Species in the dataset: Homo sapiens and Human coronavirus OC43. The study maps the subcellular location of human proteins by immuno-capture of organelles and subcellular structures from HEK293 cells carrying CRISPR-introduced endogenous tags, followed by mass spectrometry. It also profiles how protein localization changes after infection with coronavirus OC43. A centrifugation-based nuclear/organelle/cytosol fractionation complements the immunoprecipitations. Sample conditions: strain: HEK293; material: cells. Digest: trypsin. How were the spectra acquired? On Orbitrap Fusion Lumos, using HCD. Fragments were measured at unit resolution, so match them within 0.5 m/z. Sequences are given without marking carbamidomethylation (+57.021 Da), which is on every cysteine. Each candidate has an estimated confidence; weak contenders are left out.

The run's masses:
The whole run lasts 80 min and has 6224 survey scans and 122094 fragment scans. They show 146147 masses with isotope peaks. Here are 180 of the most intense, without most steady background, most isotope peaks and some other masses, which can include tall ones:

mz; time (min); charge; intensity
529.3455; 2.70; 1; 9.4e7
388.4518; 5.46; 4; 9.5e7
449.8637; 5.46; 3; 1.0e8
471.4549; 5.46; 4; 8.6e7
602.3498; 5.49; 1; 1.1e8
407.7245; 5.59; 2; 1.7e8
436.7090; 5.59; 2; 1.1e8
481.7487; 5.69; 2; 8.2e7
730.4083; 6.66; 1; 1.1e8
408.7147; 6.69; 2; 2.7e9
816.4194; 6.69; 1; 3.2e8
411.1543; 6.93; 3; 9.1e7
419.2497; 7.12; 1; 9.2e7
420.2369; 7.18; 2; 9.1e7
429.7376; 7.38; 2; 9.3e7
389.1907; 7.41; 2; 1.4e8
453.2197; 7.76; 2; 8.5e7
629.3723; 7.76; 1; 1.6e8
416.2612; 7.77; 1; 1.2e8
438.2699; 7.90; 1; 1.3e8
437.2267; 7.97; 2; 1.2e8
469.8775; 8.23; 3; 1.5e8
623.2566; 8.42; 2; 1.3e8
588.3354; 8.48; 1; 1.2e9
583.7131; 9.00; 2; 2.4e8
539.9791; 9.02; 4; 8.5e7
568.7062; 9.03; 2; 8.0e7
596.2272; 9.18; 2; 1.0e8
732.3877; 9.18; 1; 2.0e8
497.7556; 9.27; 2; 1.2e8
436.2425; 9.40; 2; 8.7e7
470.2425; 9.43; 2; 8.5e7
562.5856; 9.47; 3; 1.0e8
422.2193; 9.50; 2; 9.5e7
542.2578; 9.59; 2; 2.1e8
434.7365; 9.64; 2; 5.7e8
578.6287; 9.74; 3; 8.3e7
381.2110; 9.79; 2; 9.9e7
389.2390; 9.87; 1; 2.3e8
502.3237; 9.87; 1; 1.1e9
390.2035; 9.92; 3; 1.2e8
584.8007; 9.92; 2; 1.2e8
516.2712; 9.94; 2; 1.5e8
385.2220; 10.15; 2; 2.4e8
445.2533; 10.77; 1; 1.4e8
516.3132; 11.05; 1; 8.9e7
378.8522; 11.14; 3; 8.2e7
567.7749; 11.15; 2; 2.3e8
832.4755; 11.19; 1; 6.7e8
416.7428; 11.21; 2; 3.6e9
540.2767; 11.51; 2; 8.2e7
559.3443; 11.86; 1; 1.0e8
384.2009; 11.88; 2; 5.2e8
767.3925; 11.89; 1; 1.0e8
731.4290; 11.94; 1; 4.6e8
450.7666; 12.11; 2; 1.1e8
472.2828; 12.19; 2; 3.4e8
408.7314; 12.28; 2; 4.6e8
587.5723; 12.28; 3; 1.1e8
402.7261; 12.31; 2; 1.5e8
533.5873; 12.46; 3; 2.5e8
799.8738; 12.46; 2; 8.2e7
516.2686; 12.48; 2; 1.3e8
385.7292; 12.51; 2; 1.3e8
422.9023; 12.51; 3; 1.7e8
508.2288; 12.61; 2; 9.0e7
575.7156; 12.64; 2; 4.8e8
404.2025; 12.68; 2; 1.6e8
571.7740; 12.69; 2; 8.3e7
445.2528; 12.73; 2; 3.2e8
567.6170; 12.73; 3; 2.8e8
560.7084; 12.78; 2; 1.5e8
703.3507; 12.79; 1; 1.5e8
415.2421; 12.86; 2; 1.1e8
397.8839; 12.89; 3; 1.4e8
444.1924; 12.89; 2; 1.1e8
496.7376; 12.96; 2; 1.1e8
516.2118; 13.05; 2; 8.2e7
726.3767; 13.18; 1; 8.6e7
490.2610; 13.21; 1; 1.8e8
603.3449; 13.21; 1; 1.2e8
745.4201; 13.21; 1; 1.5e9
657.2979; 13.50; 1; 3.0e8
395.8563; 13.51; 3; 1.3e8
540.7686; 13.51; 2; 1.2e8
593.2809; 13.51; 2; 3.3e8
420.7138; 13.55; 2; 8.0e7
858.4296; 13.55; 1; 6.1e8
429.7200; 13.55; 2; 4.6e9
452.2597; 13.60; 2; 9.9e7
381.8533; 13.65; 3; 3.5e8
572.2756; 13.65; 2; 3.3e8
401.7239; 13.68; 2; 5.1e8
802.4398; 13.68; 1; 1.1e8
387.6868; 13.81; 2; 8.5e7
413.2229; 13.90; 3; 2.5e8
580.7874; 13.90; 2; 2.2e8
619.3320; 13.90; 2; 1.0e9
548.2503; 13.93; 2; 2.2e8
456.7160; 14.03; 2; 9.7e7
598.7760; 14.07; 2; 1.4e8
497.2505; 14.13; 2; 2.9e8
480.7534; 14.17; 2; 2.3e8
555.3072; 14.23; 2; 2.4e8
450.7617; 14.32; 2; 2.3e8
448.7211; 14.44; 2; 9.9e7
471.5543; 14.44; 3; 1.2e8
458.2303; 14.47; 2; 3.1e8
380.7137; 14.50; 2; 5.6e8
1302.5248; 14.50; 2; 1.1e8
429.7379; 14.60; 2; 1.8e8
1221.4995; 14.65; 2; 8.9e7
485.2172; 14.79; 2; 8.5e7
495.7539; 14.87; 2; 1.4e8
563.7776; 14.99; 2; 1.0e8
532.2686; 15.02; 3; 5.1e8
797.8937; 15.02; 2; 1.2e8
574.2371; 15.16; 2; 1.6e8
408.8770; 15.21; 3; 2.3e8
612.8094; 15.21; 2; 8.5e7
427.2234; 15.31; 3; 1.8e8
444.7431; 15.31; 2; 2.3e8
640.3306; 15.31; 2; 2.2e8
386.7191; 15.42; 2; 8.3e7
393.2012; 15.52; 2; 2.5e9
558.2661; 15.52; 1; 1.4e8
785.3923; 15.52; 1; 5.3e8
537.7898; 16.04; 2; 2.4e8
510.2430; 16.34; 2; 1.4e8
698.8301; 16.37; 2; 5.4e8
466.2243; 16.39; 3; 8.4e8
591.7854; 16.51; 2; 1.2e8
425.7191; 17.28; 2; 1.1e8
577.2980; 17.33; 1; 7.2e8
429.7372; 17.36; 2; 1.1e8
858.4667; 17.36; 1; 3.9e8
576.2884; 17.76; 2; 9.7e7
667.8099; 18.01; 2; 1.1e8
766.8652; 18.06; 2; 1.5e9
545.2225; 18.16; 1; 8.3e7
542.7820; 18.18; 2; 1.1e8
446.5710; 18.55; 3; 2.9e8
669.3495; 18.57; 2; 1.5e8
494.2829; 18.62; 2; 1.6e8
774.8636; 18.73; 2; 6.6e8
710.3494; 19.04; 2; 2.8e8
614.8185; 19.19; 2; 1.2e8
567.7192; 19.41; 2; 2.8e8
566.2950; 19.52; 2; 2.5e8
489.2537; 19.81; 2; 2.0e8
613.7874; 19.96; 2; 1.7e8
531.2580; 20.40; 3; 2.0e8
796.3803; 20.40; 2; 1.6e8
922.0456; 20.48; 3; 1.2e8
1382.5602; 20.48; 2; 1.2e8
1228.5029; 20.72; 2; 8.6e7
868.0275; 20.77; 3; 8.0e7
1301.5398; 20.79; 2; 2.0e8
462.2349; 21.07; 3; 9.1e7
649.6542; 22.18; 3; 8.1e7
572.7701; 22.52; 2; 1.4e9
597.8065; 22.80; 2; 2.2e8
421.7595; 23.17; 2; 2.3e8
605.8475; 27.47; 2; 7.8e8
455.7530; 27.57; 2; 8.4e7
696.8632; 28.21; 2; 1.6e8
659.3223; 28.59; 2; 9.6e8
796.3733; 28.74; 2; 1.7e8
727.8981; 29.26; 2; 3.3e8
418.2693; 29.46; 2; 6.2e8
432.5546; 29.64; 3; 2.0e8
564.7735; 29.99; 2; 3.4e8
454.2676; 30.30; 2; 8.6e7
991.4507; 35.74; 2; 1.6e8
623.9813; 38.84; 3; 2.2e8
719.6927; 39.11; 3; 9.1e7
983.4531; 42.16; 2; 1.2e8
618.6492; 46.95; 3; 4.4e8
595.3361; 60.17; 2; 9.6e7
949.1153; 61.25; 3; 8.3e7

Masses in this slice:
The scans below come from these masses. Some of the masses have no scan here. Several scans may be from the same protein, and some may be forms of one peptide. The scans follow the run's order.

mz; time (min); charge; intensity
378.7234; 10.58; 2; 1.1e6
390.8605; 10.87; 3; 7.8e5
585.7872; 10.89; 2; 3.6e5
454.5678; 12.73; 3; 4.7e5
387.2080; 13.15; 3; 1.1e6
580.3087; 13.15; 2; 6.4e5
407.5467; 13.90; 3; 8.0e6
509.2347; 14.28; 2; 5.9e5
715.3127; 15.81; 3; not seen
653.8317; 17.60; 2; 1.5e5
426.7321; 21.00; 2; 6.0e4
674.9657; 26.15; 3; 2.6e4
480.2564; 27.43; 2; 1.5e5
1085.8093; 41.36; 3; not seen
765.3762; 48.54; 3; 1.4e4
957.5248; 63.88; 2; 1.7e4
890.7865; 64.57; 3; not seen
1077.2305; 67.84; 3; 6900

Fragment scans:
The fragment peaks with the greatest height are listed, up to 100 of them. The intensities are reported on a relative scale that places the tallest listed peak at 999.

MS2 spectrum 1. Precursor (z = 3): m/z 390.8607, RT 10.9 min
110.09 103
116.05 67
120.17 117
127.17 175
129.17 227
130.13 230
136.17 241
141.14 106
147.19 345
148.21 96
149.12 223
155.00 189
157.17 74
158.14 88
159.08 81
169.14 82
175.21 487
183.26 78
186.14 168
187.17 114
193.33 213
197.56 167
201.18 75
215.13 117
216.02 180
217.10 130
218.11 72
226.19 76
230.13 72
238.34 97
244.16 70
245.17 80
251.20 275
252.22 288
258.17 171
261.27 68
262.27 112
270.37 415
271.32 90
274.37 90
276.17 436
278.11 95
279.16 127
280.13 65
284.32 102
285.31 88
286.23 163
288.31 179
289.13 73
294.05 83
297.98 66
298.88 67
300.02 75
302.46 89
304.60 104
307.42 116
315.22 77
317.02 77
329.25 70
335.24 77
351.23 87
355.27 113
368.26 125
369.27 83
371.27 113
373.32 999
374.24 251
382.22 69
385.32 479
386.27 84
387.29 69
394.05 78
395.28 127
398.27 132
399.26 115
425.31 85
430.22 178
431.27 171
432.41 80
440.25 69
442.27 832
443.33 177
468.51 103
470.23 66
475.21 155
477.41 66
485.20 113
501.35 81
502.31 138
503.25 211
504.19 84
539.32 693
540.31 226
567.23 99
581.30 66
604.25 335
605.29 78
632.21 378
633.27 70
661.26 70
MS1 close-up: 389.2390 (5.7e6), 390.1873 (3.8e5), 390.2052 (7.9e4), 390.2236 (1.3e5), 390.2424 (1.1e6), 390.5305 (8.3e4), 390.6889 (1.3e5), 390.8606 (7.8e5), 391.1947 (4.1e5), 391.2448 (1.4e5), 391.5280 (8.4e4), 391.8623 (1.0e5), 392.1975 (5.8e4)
Sequences that fit:
1. GCREEPGPLR [99%]
Matched peaks: {"157.17": "y1-H2O", "158.14": "y1-NH3", "175.21": "y1", "270.37": "y5++", "288.31": "y2", "368.26": "y3-NH3", "385.32": "y3", "386.27": "y3 isotope", "425.31": "y4-NH3", "442.27": "y4 or b8++", "477.41": "y8++", "485.20": "b4-H2O", "503.25": "b4", "504.19": "b4 isotope", "539.32": "y5", "540.31": "y5 isotope", "632.21": "b5", "633.27": "b5 isotope"}

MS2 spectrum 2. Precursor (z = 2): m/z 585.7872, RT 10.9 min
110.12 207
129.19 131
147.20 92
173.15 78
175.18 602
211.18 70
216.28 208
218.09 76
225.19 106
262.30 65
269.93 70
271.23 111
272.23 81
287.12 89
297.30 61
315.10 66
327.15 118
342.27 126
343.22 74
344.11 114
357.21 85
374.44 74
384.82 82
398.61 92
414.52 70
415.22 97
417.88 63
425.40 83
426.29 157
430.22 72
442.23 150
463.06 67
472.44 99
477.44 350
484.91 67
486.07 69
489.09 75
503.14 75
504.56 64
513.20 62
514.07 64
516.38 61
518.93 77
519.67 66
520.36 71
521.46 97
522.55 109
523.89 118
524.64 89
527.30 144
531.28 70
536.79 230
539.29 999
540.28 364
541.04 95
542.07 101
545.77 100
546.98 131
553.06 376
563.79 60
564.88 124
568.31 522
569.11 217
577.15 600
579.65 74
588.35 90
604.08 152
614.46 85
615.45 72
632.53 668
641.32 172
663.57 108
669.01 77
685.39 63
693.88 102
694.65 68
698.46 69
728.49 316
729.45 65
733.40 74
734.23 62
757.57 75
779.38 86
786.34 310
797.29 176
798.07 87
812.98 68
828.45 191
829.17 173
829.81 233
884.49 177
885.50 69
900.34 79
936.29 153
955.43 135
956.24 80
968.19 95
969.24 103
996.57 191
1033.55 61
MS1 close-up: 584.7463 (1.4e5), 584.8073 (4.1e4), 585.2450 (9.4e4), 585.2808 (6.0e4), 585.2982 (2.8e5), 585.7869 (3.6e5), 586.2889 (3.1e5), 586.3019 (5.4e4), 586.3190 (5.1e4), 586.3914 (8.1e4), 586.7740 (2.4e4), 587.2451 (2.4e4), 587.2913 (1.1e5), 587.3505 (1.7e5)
The same neutral mass as scan 1, at another charge and at about the same time. Shared peaks include scan 1's b4, y1, y5 and y8++.
Sequences that fit:
1. GCREEPGPLR [98%]
Matched peaks: {"175.18": "y1", "218.09": "b2", "271.23": "y2-NH3", "357.21": "b3-NH3", "442.23": "y4", "477.44": "y8++", "486.07": "b4-NH3", "503.14": "b4", "539.29": "y5", "540.28": "y5 isotope", "577.15": "p-H2O++", "779.38": "y7-H2O", "786.34": "b7", "797.29": "y7", "996.57": "b9"}

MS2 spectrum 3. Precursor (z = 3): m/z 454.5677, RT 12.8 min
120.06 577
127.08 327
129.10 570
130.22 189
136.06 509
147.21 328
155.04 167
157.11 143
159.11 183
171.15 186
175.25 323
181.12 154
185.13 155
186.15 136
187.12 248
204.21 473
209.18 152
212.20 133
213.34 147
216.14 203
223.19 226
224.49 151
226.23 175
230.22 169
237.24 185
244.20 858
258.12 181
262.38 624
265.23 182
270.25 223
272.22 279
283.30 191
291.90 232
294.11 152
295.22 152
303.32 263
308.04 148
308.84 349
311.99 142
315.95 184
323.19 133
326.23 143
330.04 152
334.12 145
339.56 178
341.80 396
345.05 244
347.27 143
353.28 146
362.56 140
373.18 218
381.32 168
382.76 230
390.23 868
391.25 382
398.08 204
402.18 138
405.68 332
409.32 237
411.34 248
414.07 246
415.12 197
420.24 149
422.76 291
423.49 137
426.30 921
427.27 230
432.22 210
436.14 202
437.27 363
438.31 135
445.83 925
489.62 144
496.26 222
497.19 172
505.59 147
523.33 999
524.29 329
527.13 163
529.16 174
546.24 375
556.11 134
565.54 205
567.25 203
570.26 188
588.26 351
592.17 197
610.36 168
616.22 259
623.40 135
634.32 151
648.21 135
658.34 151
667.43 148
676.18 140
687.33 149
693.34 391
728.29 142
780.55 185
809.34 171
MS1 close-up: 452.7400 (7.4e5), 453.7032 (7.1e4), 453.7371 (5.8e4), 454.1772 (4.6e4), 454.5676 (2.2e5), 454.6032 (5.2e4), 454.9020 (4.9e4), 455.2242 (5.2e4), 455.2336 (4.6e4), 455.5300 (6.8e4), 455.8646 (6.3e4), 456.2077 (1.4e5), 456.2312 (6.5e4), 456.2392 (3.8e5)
Sequences that fit:
1. SNGHTLTQPPGPR [80%]
2. anything else [20%]
Matched peaks: {"175.25": "y1", "262.38": "y5++", "272.22": "y2", "326.23": "y6++", "426.30": "y4", "427.27": "y4 isotope", "523.33": "y5", "524.29": "y5 isotope", "546.24": "b11++", "610.36": "b6"}

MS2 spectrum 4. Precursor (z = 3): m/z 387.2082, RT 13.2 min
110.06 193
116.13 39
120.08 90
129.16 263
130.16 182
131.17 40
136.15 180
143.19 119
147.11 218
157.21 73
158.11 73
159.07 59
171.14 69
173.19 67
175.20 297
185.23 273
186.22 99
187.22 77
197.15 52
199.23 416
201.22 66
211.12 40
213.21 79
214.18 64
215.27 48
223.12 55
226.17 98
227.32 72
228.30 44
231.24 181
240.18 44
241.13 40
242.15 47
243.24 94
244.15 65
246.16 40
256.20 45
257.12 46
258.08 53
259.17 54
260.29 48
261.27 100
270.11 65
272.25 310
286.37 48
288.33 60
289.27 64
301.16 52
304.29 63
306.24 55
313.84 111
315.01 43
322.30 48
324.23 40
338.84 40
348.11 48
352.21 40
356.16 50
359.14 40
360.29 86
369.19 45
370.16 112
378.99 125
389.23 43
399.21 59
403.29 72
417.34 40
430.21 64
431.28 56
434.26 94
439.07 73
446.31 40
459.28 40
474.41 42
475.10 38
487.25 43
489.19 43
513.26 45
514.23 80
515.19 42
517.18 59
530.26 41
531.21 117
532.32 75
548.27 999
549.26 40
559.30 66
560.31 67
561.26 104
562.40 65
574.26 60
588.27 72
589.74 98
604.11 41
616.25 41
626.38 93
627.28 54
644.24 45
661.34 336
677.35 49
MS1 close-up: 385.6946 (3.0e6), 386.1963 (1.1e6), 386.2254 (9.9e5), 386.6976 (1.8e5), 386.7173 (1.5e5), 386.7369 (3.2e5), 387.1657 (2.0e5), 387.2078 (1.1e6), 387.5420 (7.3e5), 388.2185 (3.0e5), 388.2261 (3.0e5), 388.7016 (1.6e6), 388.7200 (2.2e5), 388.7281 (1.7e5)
Sequences that fit:
1. LVASYHEVNK [99%]
Matched peaks: {"110.06": "immonium H", "129.16": "y1-H2O", "136.15": "immonium Y", "147.11": "y1", "185.23": "a2", "213.21": "b2", "243.24": "y2-H2O", "261.27": "y2", "313.84": "y5++", "360.29": "y3", "626.38": "y5"}

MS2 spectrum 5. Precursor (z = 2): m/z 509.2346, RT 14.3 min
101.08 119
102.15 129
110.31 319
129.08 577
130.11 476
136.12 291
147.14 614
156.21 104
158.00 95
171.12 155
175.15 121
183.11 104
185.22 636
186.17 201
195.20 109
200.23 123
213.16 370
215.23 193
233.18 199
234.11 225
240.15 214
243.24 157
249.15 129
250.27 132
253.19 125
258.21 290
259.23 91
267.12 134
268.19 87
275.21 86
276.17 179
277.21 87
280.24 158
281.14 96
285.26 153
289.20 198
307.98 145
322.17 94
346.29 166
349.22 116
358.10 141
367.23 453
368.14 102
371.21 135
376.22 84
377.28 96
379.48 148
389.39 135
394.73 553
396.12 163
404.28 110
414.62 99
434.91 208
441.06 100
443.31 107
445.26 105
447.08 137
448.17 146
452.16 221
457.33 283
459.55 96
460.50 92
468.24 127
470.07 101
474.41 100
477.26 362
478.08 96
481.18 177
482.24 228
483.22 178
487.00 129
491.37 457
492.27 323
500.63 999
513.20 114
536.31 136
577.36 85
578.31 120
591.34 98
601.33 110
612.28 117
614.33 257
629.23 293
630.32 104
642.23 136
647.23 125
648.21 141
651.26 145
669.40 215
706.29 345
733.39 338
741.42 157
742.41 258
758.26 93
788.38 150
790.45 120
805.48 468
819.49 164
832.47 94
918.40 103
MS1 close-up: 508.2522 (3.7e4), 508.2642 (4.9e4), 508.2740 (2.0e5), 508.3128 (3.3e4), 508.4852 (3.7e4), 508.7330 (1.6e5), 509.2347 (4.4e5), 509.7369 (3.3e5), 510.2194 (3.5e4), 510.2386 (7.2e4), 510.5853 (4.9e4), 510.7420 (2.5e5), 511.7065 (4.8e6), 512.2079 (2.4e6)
Sequences that fit:
1. NDHDFLEK [99%]
Matched peaks: {"110.31": "immonium H", "129.08": "y1-H2O", "147.14": "y1", "213.16": "b2-NH3", "258.21": "y2-H2O", "276.17": "y2", "349.22": "b3-H2O", "367.23": "b3", "368.14": "b3 isotope", "389.39": "y3", "394.73": "y6++", "482.24": "b4", "500.63": "p-H2O++", "536.31": "y4", "612.28": "b5-NH3", "629.23": "b5", "630.32": "b5 isotope", "742.41": "b6", "788.38": "y6"}

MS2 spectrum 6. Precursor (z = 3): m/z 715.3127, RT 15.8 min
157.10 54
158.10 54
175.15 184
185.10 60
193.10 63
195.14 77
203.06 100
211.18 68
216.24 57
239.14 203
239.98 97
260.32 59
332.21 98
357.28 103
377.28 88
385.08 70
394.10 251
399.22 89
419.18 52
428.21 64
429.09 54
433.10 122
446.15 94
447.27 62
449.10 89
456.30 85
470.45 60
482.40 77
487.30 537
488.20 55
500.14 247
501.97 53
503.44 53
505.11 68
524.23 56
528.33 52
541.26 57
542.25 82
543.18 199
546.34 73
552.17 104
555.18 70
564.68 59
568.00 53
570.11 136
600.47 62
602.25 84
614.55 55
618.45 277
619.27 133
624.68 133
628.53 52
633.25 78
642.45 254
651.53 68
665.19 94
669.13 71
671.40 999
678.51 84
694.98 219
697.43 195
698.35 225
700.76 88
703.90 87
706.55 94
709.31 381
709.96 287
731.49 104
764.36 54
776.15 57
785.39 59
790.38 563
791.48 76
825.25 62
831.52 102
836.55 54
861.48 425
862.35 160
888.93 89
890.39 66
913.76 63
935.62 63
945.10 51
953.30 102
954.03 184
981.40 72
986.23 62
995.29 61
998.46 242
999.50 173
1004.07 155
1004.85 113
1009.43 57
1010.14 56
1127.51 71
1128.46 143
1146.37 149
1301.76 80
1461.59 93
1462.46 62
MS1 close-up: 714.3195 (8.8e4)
Sequences that fit:
1. HTEDSLCSSEHAGDIQTTR [99%]
Matched peaks: {"157.10": "y1-H2O", "158.10": "y1-NH3", "175.15": "y1", "211.18": "a2", "239.14": "b2", "377.28": "y3", "487.30": "y4-H2O", "500.14": "y9++ or b9-H2O++", "542.25": "a5", "552.17": "b5-H2O", "570.11": "b5", "618.45": "y5", "619.27": "y5 isotope", "633.25": "b11-H2O++", "642.45": "b11++ or y12-H2O++", "665.19": "b6-H2O", "697.43": "b13-H2O++", "706.55": "b13++", "709.31": "p-H2O+++", "731.49": "y13++", "790.38": "y7", "791.48": "y7 isotope", "825.25": "b7-H2O", "831.52": "y15++", "861.48": "y8", "862.35": "y8 isotope", "888.93": "y16++", "953.30": "y17++", "998.46": "y9", "999.50": "y9 isotope", "1004.07": "y18++", "1127.51": "y10", "1128.46": "b10-H2O", "1146.37": "b10", "1461.59": "y13", "1462.46": "y13 isotope"}

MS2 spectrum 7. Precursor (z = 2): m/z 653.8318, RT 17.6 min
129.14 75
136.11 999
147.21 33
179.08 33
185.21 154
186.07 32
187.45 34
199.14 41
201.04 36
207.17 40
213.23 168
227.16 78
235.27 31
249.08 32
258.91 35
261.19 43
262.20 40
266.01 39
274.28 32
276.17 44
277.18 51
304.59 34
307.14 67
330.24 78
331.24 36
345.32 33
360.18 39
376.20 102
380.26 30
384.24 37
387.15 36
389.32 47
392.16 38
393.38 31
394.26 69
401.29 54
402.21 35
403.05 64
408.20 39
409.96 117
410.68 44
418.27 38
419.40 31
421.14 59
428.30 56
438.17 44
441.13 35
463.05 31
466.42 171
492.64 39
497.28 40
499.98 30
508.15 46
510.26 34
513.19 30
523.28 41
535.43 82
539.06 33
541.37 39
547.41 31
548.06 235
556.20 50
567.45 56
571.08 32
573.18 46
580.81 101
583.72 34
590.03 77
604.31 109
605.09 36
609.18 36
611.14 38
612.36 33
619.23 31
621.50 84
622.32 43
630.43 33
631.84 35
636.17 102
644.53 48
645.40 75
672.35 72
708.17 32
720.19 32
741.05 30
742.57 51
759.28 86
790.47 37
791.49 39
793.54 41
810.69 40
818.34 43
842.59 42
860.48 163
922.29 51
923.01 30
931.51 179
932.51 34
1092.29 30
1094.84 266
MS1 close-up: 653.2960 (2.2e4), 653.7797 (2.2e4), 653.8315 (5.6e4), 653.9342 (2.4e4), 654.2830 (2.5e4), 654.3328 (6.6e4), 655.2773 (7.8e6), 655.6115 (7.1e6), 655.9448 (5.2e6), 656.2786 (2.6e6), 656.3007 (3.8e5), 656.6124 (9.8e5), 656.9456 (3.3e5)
Sequences that fit:
1. VLYATSHCSLR [99%]
Matched peaks: {"136.11": "immonium Y", "185.21": "a2", "213.23": "b2", "376.20": "b3", "466.42": "y8++", "535.43": "y4", "548.06": "y9++", "604.31": "y10++", "672.35": "y5", "759.28": "y6", "860.48": "y7", "931.51": "y8", "1094.84": "y9"}

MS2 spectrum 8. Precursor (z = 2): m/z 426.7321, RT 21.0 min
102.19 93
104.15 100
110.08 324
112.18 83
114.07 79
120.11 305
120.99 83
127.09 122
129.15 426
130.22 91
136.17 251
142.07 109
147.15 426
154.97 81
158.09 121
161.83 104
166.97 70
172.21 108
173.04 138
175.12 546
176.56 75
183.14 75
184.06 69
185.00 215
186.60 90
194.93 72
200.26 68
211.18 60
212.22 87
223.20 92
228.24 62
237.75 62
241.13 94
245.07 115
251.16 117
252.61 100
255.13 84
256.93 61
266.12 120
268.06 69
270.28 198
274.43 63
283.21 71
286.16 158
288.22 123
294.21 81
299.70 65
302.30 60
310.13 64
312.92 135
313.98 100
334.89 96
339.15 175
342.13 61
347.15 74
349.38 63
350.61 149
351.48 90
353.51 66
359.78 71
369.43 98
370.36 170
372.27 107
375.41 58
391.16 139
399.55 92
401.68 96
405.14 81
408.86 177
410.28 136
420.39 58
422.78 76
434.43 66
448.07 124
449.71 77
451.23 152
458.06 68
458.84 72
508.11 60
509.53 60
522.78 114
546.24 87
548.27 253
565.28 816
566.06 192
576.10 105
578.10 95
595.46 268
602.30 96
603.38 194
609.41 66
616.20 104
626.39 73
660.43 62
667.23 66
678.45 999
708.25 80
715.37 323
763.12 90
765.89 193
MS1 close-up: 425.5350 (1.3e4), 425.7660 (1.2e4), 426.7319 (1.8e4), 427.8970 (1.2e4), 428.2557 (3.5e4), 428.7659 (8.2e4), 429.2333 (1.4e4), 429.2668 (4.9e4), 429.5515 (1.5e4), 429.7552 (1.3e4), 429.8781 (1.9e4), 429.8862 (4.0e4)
Sequences that fit:
1. SSLNYLR [99%]
Matched peaks: {"136.17": "immonium Y", "147.15": "a2", "158.09": "y1-NH3 or b2-NH3", "175.12": "y1 or b2", "288.22": "b3 or y2", "451.23": "y3", "548.27": "b5-NH3 or y4-NH3", "565.28": "y4 or b5", "678.45": "y5"}

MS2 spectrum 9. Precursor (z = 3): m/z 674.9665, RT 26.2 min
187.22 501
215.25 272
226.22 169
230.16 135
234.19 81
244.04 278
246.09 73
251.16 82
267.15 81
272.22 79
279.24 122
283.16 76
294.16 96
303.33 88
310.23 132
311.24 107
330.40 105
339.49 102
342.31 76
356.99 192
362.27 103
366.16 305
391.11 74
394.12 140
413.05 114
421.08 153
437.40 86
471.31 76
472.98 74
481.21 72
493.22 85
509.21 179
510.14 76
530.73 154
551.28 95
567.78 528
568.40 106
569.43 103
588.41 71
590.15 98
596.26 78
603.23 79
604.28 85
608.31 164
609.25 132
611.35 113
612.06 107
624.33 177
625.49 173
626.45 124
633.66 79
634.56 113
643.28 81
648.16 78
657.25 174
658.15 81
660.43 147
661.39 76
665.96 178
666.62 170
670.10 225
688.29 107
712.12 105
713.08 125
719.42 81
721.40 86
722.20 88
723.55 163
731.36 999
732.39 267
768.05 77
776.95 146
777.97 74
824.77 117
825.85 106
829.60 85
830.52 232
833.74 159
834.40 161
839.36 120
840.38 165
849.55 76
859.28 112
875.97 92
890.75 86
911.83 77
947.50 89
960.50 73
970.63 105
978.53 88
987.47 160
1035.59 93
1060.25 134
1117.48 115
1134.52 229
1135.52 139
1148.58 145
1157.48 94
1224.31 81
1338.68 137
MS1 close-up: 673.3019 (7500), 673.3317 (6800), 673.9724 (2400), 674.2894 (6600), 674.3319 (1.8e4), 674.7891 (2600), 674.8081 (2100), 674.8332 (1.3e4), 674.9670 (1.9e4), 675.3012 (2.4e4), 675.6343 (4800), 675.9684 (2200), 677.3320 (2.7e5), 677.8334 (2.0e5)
Sequences that fit:
1. ENLNDVDYDDVPSEDRK [99%]
Matched peaks: {"244.04": "b2", "303.33": "y2", "366.16": "y6++", "471.31": "b4", "530.73": "y9++ or b9-H2O++", "603.23": "y10-H2O++", "670.10": "y11++", "719.42": "y12++", "731.36": "y6", "732.39": "y6 isotope", "768.05": "y13-H2O++", "776.95": "y13++", "830.52": "y7", "890.75": "y15++", "947.50": "y16++", "1338.68": "y11"}

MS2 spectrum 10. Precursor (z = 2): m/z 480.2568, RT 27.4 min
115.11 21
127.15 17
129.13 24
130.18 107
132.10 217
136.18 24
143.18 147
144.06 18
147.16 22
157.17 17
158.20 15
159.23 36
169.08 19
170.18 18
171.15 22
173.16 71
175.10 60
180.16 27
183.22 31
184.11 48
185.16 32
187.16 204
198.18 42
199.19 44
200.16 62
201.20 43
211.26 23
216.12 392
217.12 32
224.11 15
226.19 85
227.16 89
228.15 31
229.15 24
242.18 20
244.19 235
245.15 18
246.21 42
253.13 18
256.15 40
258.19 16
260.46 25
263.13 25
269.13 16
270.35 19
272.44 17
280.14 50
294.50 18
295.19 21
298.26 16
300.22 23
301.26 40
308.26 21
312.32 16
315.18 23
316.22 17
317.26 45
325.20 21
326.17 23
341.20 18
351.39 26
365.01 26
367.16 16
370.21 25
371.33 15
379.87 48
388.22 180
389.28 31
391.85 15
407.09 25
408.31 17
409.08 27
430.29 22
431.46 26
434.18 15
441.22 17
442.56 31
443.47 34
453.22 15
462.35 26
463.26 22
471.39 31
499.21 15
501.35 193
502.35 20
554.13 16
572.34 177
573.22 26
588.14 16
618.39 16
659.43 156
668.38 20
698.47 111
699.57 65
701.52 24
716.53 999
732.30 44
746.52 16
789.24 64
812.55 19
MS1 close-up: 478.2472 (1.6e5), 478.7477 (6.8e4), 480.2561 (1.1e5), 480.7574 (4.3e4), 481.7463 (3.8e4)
Sequences that fit:
1. GWGSALAAAR [99%]
Matched peaks: {"159.23": "immonium W", "175.10": "y1", "216.12": "a2", "226.19": "b2-H2O", "227.16": "b2-NH3", "244.19": "b2", "246.21": "y2", "300.22": "y3-NH3", "301.26": "b3", "317.26": "y3", "388.22": "b4 or y4", "501.35": "y5", "502.35": "y5 isotope", "572.34": "b6 or y6", "659.43": "y7", "698.47": "y8-H2O", "699.57": "y8-H2O isotope", "716.53": "y8"}

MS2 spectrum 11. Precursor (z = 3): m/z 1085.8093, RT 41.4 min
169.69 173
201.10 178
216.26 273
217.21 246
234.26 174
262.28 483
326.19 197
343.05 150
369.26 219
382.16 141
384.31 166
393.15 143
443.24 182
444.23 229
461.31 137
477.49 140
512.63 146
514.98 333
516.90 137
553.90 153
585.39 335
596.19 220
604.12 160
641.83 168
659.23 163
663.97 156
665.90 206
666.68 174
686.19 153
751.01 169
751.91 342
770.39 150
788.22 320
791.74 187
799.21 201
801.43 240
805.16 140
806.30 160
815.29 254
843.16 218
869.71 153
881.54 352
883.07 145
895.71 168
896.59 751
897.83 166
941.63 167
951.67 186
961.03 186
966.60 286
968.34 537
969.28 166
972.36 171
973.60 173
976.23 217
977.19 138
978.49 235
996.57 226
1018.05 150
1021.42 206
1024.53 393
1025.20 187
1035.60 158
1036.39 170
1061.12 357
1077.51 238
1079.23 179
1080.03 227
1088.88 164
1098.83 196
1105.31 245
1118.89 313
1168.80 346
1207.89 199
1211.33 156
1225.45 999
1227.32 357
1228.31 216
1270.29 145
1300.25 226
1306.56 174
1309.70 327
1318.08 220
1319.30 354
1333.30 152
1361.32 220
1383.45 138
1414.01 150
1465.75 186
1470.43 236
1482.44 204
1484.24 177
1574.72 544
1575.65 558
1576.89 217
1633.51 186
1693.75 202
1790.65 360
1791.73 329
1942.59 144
Sequences that fit: no peptide assigned

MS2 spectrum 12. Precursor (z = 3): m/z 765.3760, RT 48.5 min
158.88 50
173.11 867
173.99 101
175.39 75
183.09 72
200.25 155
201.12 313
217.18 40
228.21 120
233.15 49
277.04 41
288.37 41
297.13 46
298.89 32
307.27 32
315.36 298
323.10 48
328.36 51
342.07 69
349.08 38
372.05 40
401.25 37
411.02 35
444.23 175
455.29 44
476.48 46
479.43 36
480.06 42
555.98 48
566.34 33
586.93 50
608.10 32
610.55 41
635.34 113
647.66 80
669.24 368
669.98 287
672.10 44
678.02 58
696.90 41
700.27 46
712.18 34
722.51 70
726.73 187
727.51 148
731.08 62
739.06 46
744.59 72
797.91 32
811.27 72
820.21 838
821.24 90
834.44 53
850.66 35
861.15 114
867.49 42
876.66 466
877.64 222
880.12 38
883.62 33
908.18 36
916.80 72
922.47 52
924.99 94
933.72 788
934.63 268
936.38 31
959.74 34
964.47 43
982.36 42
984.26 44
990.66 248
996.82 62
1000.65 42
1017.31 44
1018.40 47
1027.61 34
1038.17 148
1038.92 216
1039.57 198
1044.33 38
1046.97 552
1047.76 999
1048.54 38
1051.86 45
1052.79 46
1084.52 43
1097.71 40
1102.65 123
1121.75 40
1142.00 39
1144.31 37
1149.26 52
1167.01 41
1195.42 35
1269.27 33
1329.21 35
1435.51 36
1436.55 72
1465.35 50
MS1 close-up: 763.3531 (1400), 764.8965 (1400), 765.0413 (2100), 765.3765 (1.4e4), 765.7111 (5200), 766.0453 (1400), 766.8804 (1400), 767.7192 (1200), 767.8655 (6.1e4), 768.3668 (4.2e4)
Sequences that fit:
1. TVNLNLWDTAGQEEYDRLR with an M+1 precursor [55%]
2. TVNLNLWDTAGQ[+0.9840]EEYDRLR [25%]
3. TVNLN[+0.9840]LWDTAGQEEYDRLR [5%]
4. anything else [15%]
Matched peaks under the best match: {"173.11": "a2", "183.09": "b2-H2O", "201.12": "b2", "297.13": "b3-H2O", "315.36": "b3", "444.23": "y3", "669.24": "y11++", "726.73": "y12++", "820.21": "y13++", "834.44": "y6-NH3", "876.66": "y14++", "933.72": "y15++", "1038.17": "y17-H2O++", "1039.57": "b9-H2O", "1046.97": "y17++"}

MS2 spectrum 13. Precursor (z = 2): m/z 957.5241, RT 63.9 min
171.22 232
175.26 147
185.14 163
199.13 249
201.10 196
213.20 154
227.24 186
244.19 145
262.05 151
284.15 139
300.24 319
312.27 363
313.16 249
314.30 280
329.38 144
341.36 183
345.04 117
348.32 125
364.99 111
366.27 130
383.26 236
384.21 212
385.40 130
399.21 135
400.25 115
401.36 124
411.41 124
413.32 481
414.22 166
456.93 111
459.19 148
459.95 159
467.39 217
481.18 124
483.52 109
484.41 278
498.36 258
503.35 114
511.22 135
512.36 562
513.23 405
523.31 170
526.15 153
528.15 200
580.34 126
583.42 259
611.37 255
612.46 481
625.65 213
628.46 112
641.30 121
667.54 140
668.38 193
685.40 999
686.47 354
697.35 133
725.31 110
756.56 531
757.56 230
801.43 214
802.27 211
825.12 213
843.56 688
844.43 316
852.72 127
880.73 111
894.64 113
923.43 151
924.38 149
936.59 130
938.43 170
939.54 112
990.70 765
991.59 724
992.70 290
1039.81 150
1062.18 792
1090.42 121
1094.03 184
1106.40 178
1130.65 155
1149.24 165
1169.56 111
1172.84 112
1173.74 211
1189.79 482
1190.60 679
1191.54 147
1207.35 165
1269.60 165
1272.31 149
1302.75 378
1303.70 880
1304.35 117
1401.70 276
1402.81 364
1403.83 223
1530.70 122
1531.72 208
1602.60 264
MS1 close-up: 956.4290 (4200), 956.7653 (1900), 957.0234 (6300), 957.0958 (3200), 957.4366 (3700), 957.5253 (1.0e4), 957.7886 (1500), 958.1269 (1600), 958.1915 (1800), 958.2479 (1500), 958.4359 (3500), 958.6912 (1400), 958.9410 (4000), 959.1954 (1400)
Sequences that fit:
1. VVLAEVIQAFSAPENAVR with an M+1 precursor [25%]
2. VVLAEVIQ[+0.9840]AFSAPENAVR [20%]
3. VVLAEVIQAFSAPEN[+0.9840]AVR [10%]
4. anything else [45%]
Matched peaks under the best match: {"171.22": "a2", "175.26": "y1", "199.13": "b2", "284.15": "a3", "312.27": "b3", "383.26": "b4", "459.19": "y4", "484.41": "a5", "512.36": "b5", "583.42": "a6", "611.37": "b6", "668.38": "y6-NH3", "685.40": "y6", "686.47": "y6 isotope", "756.56": "y7", "757.56": "y7 isotope", "843.56": "y8", "844.43": "y8 isotope", "852.72": "b8", "923.43": "b9", "990.70": "y9", "1189.79": "y11", "1302.75": "y12", "1401.70": "y13", "1530.70": "y14"}

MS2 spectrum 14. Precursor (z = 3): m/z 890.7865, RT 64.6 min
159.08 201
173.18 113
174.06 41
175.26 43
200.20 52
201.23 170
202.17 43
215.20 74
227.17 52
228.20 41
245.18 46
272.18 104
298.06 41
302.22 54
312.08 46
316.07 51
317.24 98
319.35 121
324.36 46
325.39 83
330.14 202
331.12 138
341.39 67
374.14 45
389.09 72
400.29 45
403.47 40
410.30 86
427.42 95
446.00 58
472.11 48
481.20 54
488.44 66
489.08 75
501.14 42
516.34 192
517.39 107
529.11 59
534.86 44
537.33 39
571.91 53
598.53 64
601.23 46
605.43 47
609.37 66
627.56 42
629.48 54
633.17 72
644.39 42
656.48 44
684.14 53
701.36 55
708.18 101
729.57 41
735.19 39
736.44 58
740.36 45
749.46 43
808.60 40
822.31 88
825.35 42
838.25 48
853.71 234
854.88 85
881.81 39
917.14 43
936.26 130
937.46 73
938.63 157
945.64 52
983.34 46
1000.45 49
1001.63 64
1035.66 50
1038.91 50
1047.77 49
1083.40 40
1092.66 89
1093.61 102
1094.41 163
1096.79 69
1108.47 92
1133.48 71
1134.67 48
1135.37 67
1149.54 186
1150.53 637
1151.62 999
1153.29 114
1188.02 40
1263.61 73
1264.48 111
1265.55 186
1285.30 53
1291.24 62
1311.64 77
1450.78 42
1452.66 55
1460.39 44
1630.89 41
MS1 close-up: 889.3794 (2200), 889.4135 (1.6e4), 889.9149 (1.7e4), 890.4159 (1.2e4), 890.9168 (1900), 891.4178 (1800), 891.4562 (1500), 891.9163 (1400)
Sequences that fit:
1. AAGFPQYAQLYEDSQFPIN[+0.9840]IVAVK [45%]
2. AAGFPQYAQLYEDSQ[+0.9840]FPINIVAVK [15%]
3. AAGFPQYAQLYEDSQFPINIVAVK with an M+1 precursor [5%]
4. anything else [35%]
Matched peaks under the best match: {"159.08": "y3++", "200.20": "b3", "317.24": "y3", "644.39": "y6", "1001.63": "y9", "1264.48": "y22++"}

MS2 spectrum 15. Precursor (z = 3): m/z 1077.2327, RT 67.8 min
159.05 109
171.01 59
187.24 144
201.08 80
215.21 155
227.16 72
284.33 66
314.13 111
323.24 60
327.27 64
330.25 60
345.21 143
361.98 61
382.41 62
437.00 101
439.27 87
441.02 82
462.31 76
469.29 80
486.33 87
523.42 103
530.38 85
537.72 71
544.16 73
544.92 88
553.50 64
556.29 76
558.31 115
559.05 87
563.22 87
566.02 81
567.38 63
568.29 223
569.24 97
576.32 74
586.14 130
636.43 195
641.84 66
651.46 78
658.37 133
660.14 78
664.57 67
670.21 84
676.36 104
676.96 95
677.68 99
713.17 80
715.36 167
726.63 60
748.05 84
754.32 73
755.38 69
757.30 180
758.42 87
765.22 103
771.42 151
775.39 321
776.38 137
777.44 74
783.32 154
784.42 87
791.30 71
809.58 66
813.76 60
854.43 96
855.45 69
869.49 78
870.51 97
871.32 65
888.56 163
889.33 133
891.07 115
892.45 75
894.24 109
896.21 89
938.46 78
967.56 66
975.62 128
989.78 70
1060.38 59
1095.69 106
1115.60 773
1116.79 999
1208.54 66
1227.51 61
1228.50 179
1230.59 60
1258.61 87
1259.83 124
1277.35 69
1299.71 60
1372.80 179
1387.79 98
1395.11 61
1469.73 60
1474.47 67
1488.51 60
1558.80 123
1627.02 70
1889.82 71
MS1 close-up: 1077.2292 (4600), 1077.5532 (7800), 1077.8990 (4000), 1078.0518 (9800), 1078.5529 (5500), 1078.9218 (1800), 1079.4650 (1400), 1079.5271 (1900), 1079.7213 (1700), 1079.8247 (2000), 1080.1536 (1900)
Sequences that fit:
1. DVGFGSLVIPGGSVASNLATSALPAGNVFNAPTK with an M+1 precursor [80%]
2. DVGFGSLVIPGGSVASN[+0.9840]LATSALPAGNVFNAPTK [10%]
Matched peaks under the best match: {"215.21": "b2", "327.27": "y3-H2O", "345.21": "y3", "530.38": "y5", "558.31": "y11++", "563.22": "b6", "658.37": "b7-H2O", "676.36": "b7", "757.30": "b8-H2O", "775.39": "b8", "776.38": "y7", "777.44": "y7 isotope", "870.51": "b9-H2O", "871.32": "b9-H2O isotope", "888.56": "b9", "967.56": "b10-H2O", "1115.60": "y11", "1277.35": "y27++", "1299.71": "y13", "1469.73": "y15-H2O", "1558.80": "y16"}

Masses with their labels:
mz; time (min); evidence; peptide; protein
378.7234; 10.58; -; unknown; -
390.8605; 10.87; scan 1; GCREEPGPLR; NTHL1
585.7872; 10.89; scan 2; GCREEPGPLR; NTHL1
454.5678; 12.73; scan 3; SNGHTLTQPPGPR (uncertain); -
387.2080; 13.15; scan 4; LVASYHEVNK; SYDE2
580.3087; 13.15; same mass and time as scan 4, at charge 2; LVASYHEVNK; SYDE2
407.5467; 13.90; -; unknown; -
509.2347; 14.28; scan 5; NDHDFLEK; STARD13
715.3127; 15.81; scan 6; HTEDSLCSSEHAGDIQTTR; SYDE2
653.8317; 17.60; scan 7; VLYATSHCSLR; CERS1
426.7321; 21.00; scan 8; SSLNYLR; SYDE2
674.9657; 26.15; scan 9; ENLNDVDYDDVPSEDRK; SYDE2
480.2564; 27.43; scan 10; GWGSALAAAR; CERS1
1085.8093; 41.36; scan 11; unknown; -
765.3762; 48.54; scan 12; TVNLNLWDTAGQEEYDRLR with an M+1 precursor (modification uncertain); RHOG
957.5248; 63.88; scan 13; VVLAEVIQAFSAPENAVR with an M+1 precursor (only a guess); C12orf57, if the peptide is right
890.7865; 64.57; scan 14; AAGFPQYAQLYEDSQFPIN[+0.9840]IVAVK (only a guess); STARD13, if the peptide is right
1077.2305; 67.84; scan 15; DVGFGSLVIPGGSVASNLATSALPAGNVFNAPTK with an M+1 precursor (uncertain); SCAF8

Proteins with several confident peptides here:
- Scans 4, 6, 8 and 9: 4 peptides of Rho GTPase-activating protein SYDE2 (SYDE2, Q5VT97). These scans cover residues 418-436, 963-972, 1047-1053 and 1105-1121 of its 1194 residues.
- Scans 7 and 10: 2 peptides of Ceramide synthase 1 (CERS1, P27544). These scans cover residues 26-35 and 263-273 of its 350 residues.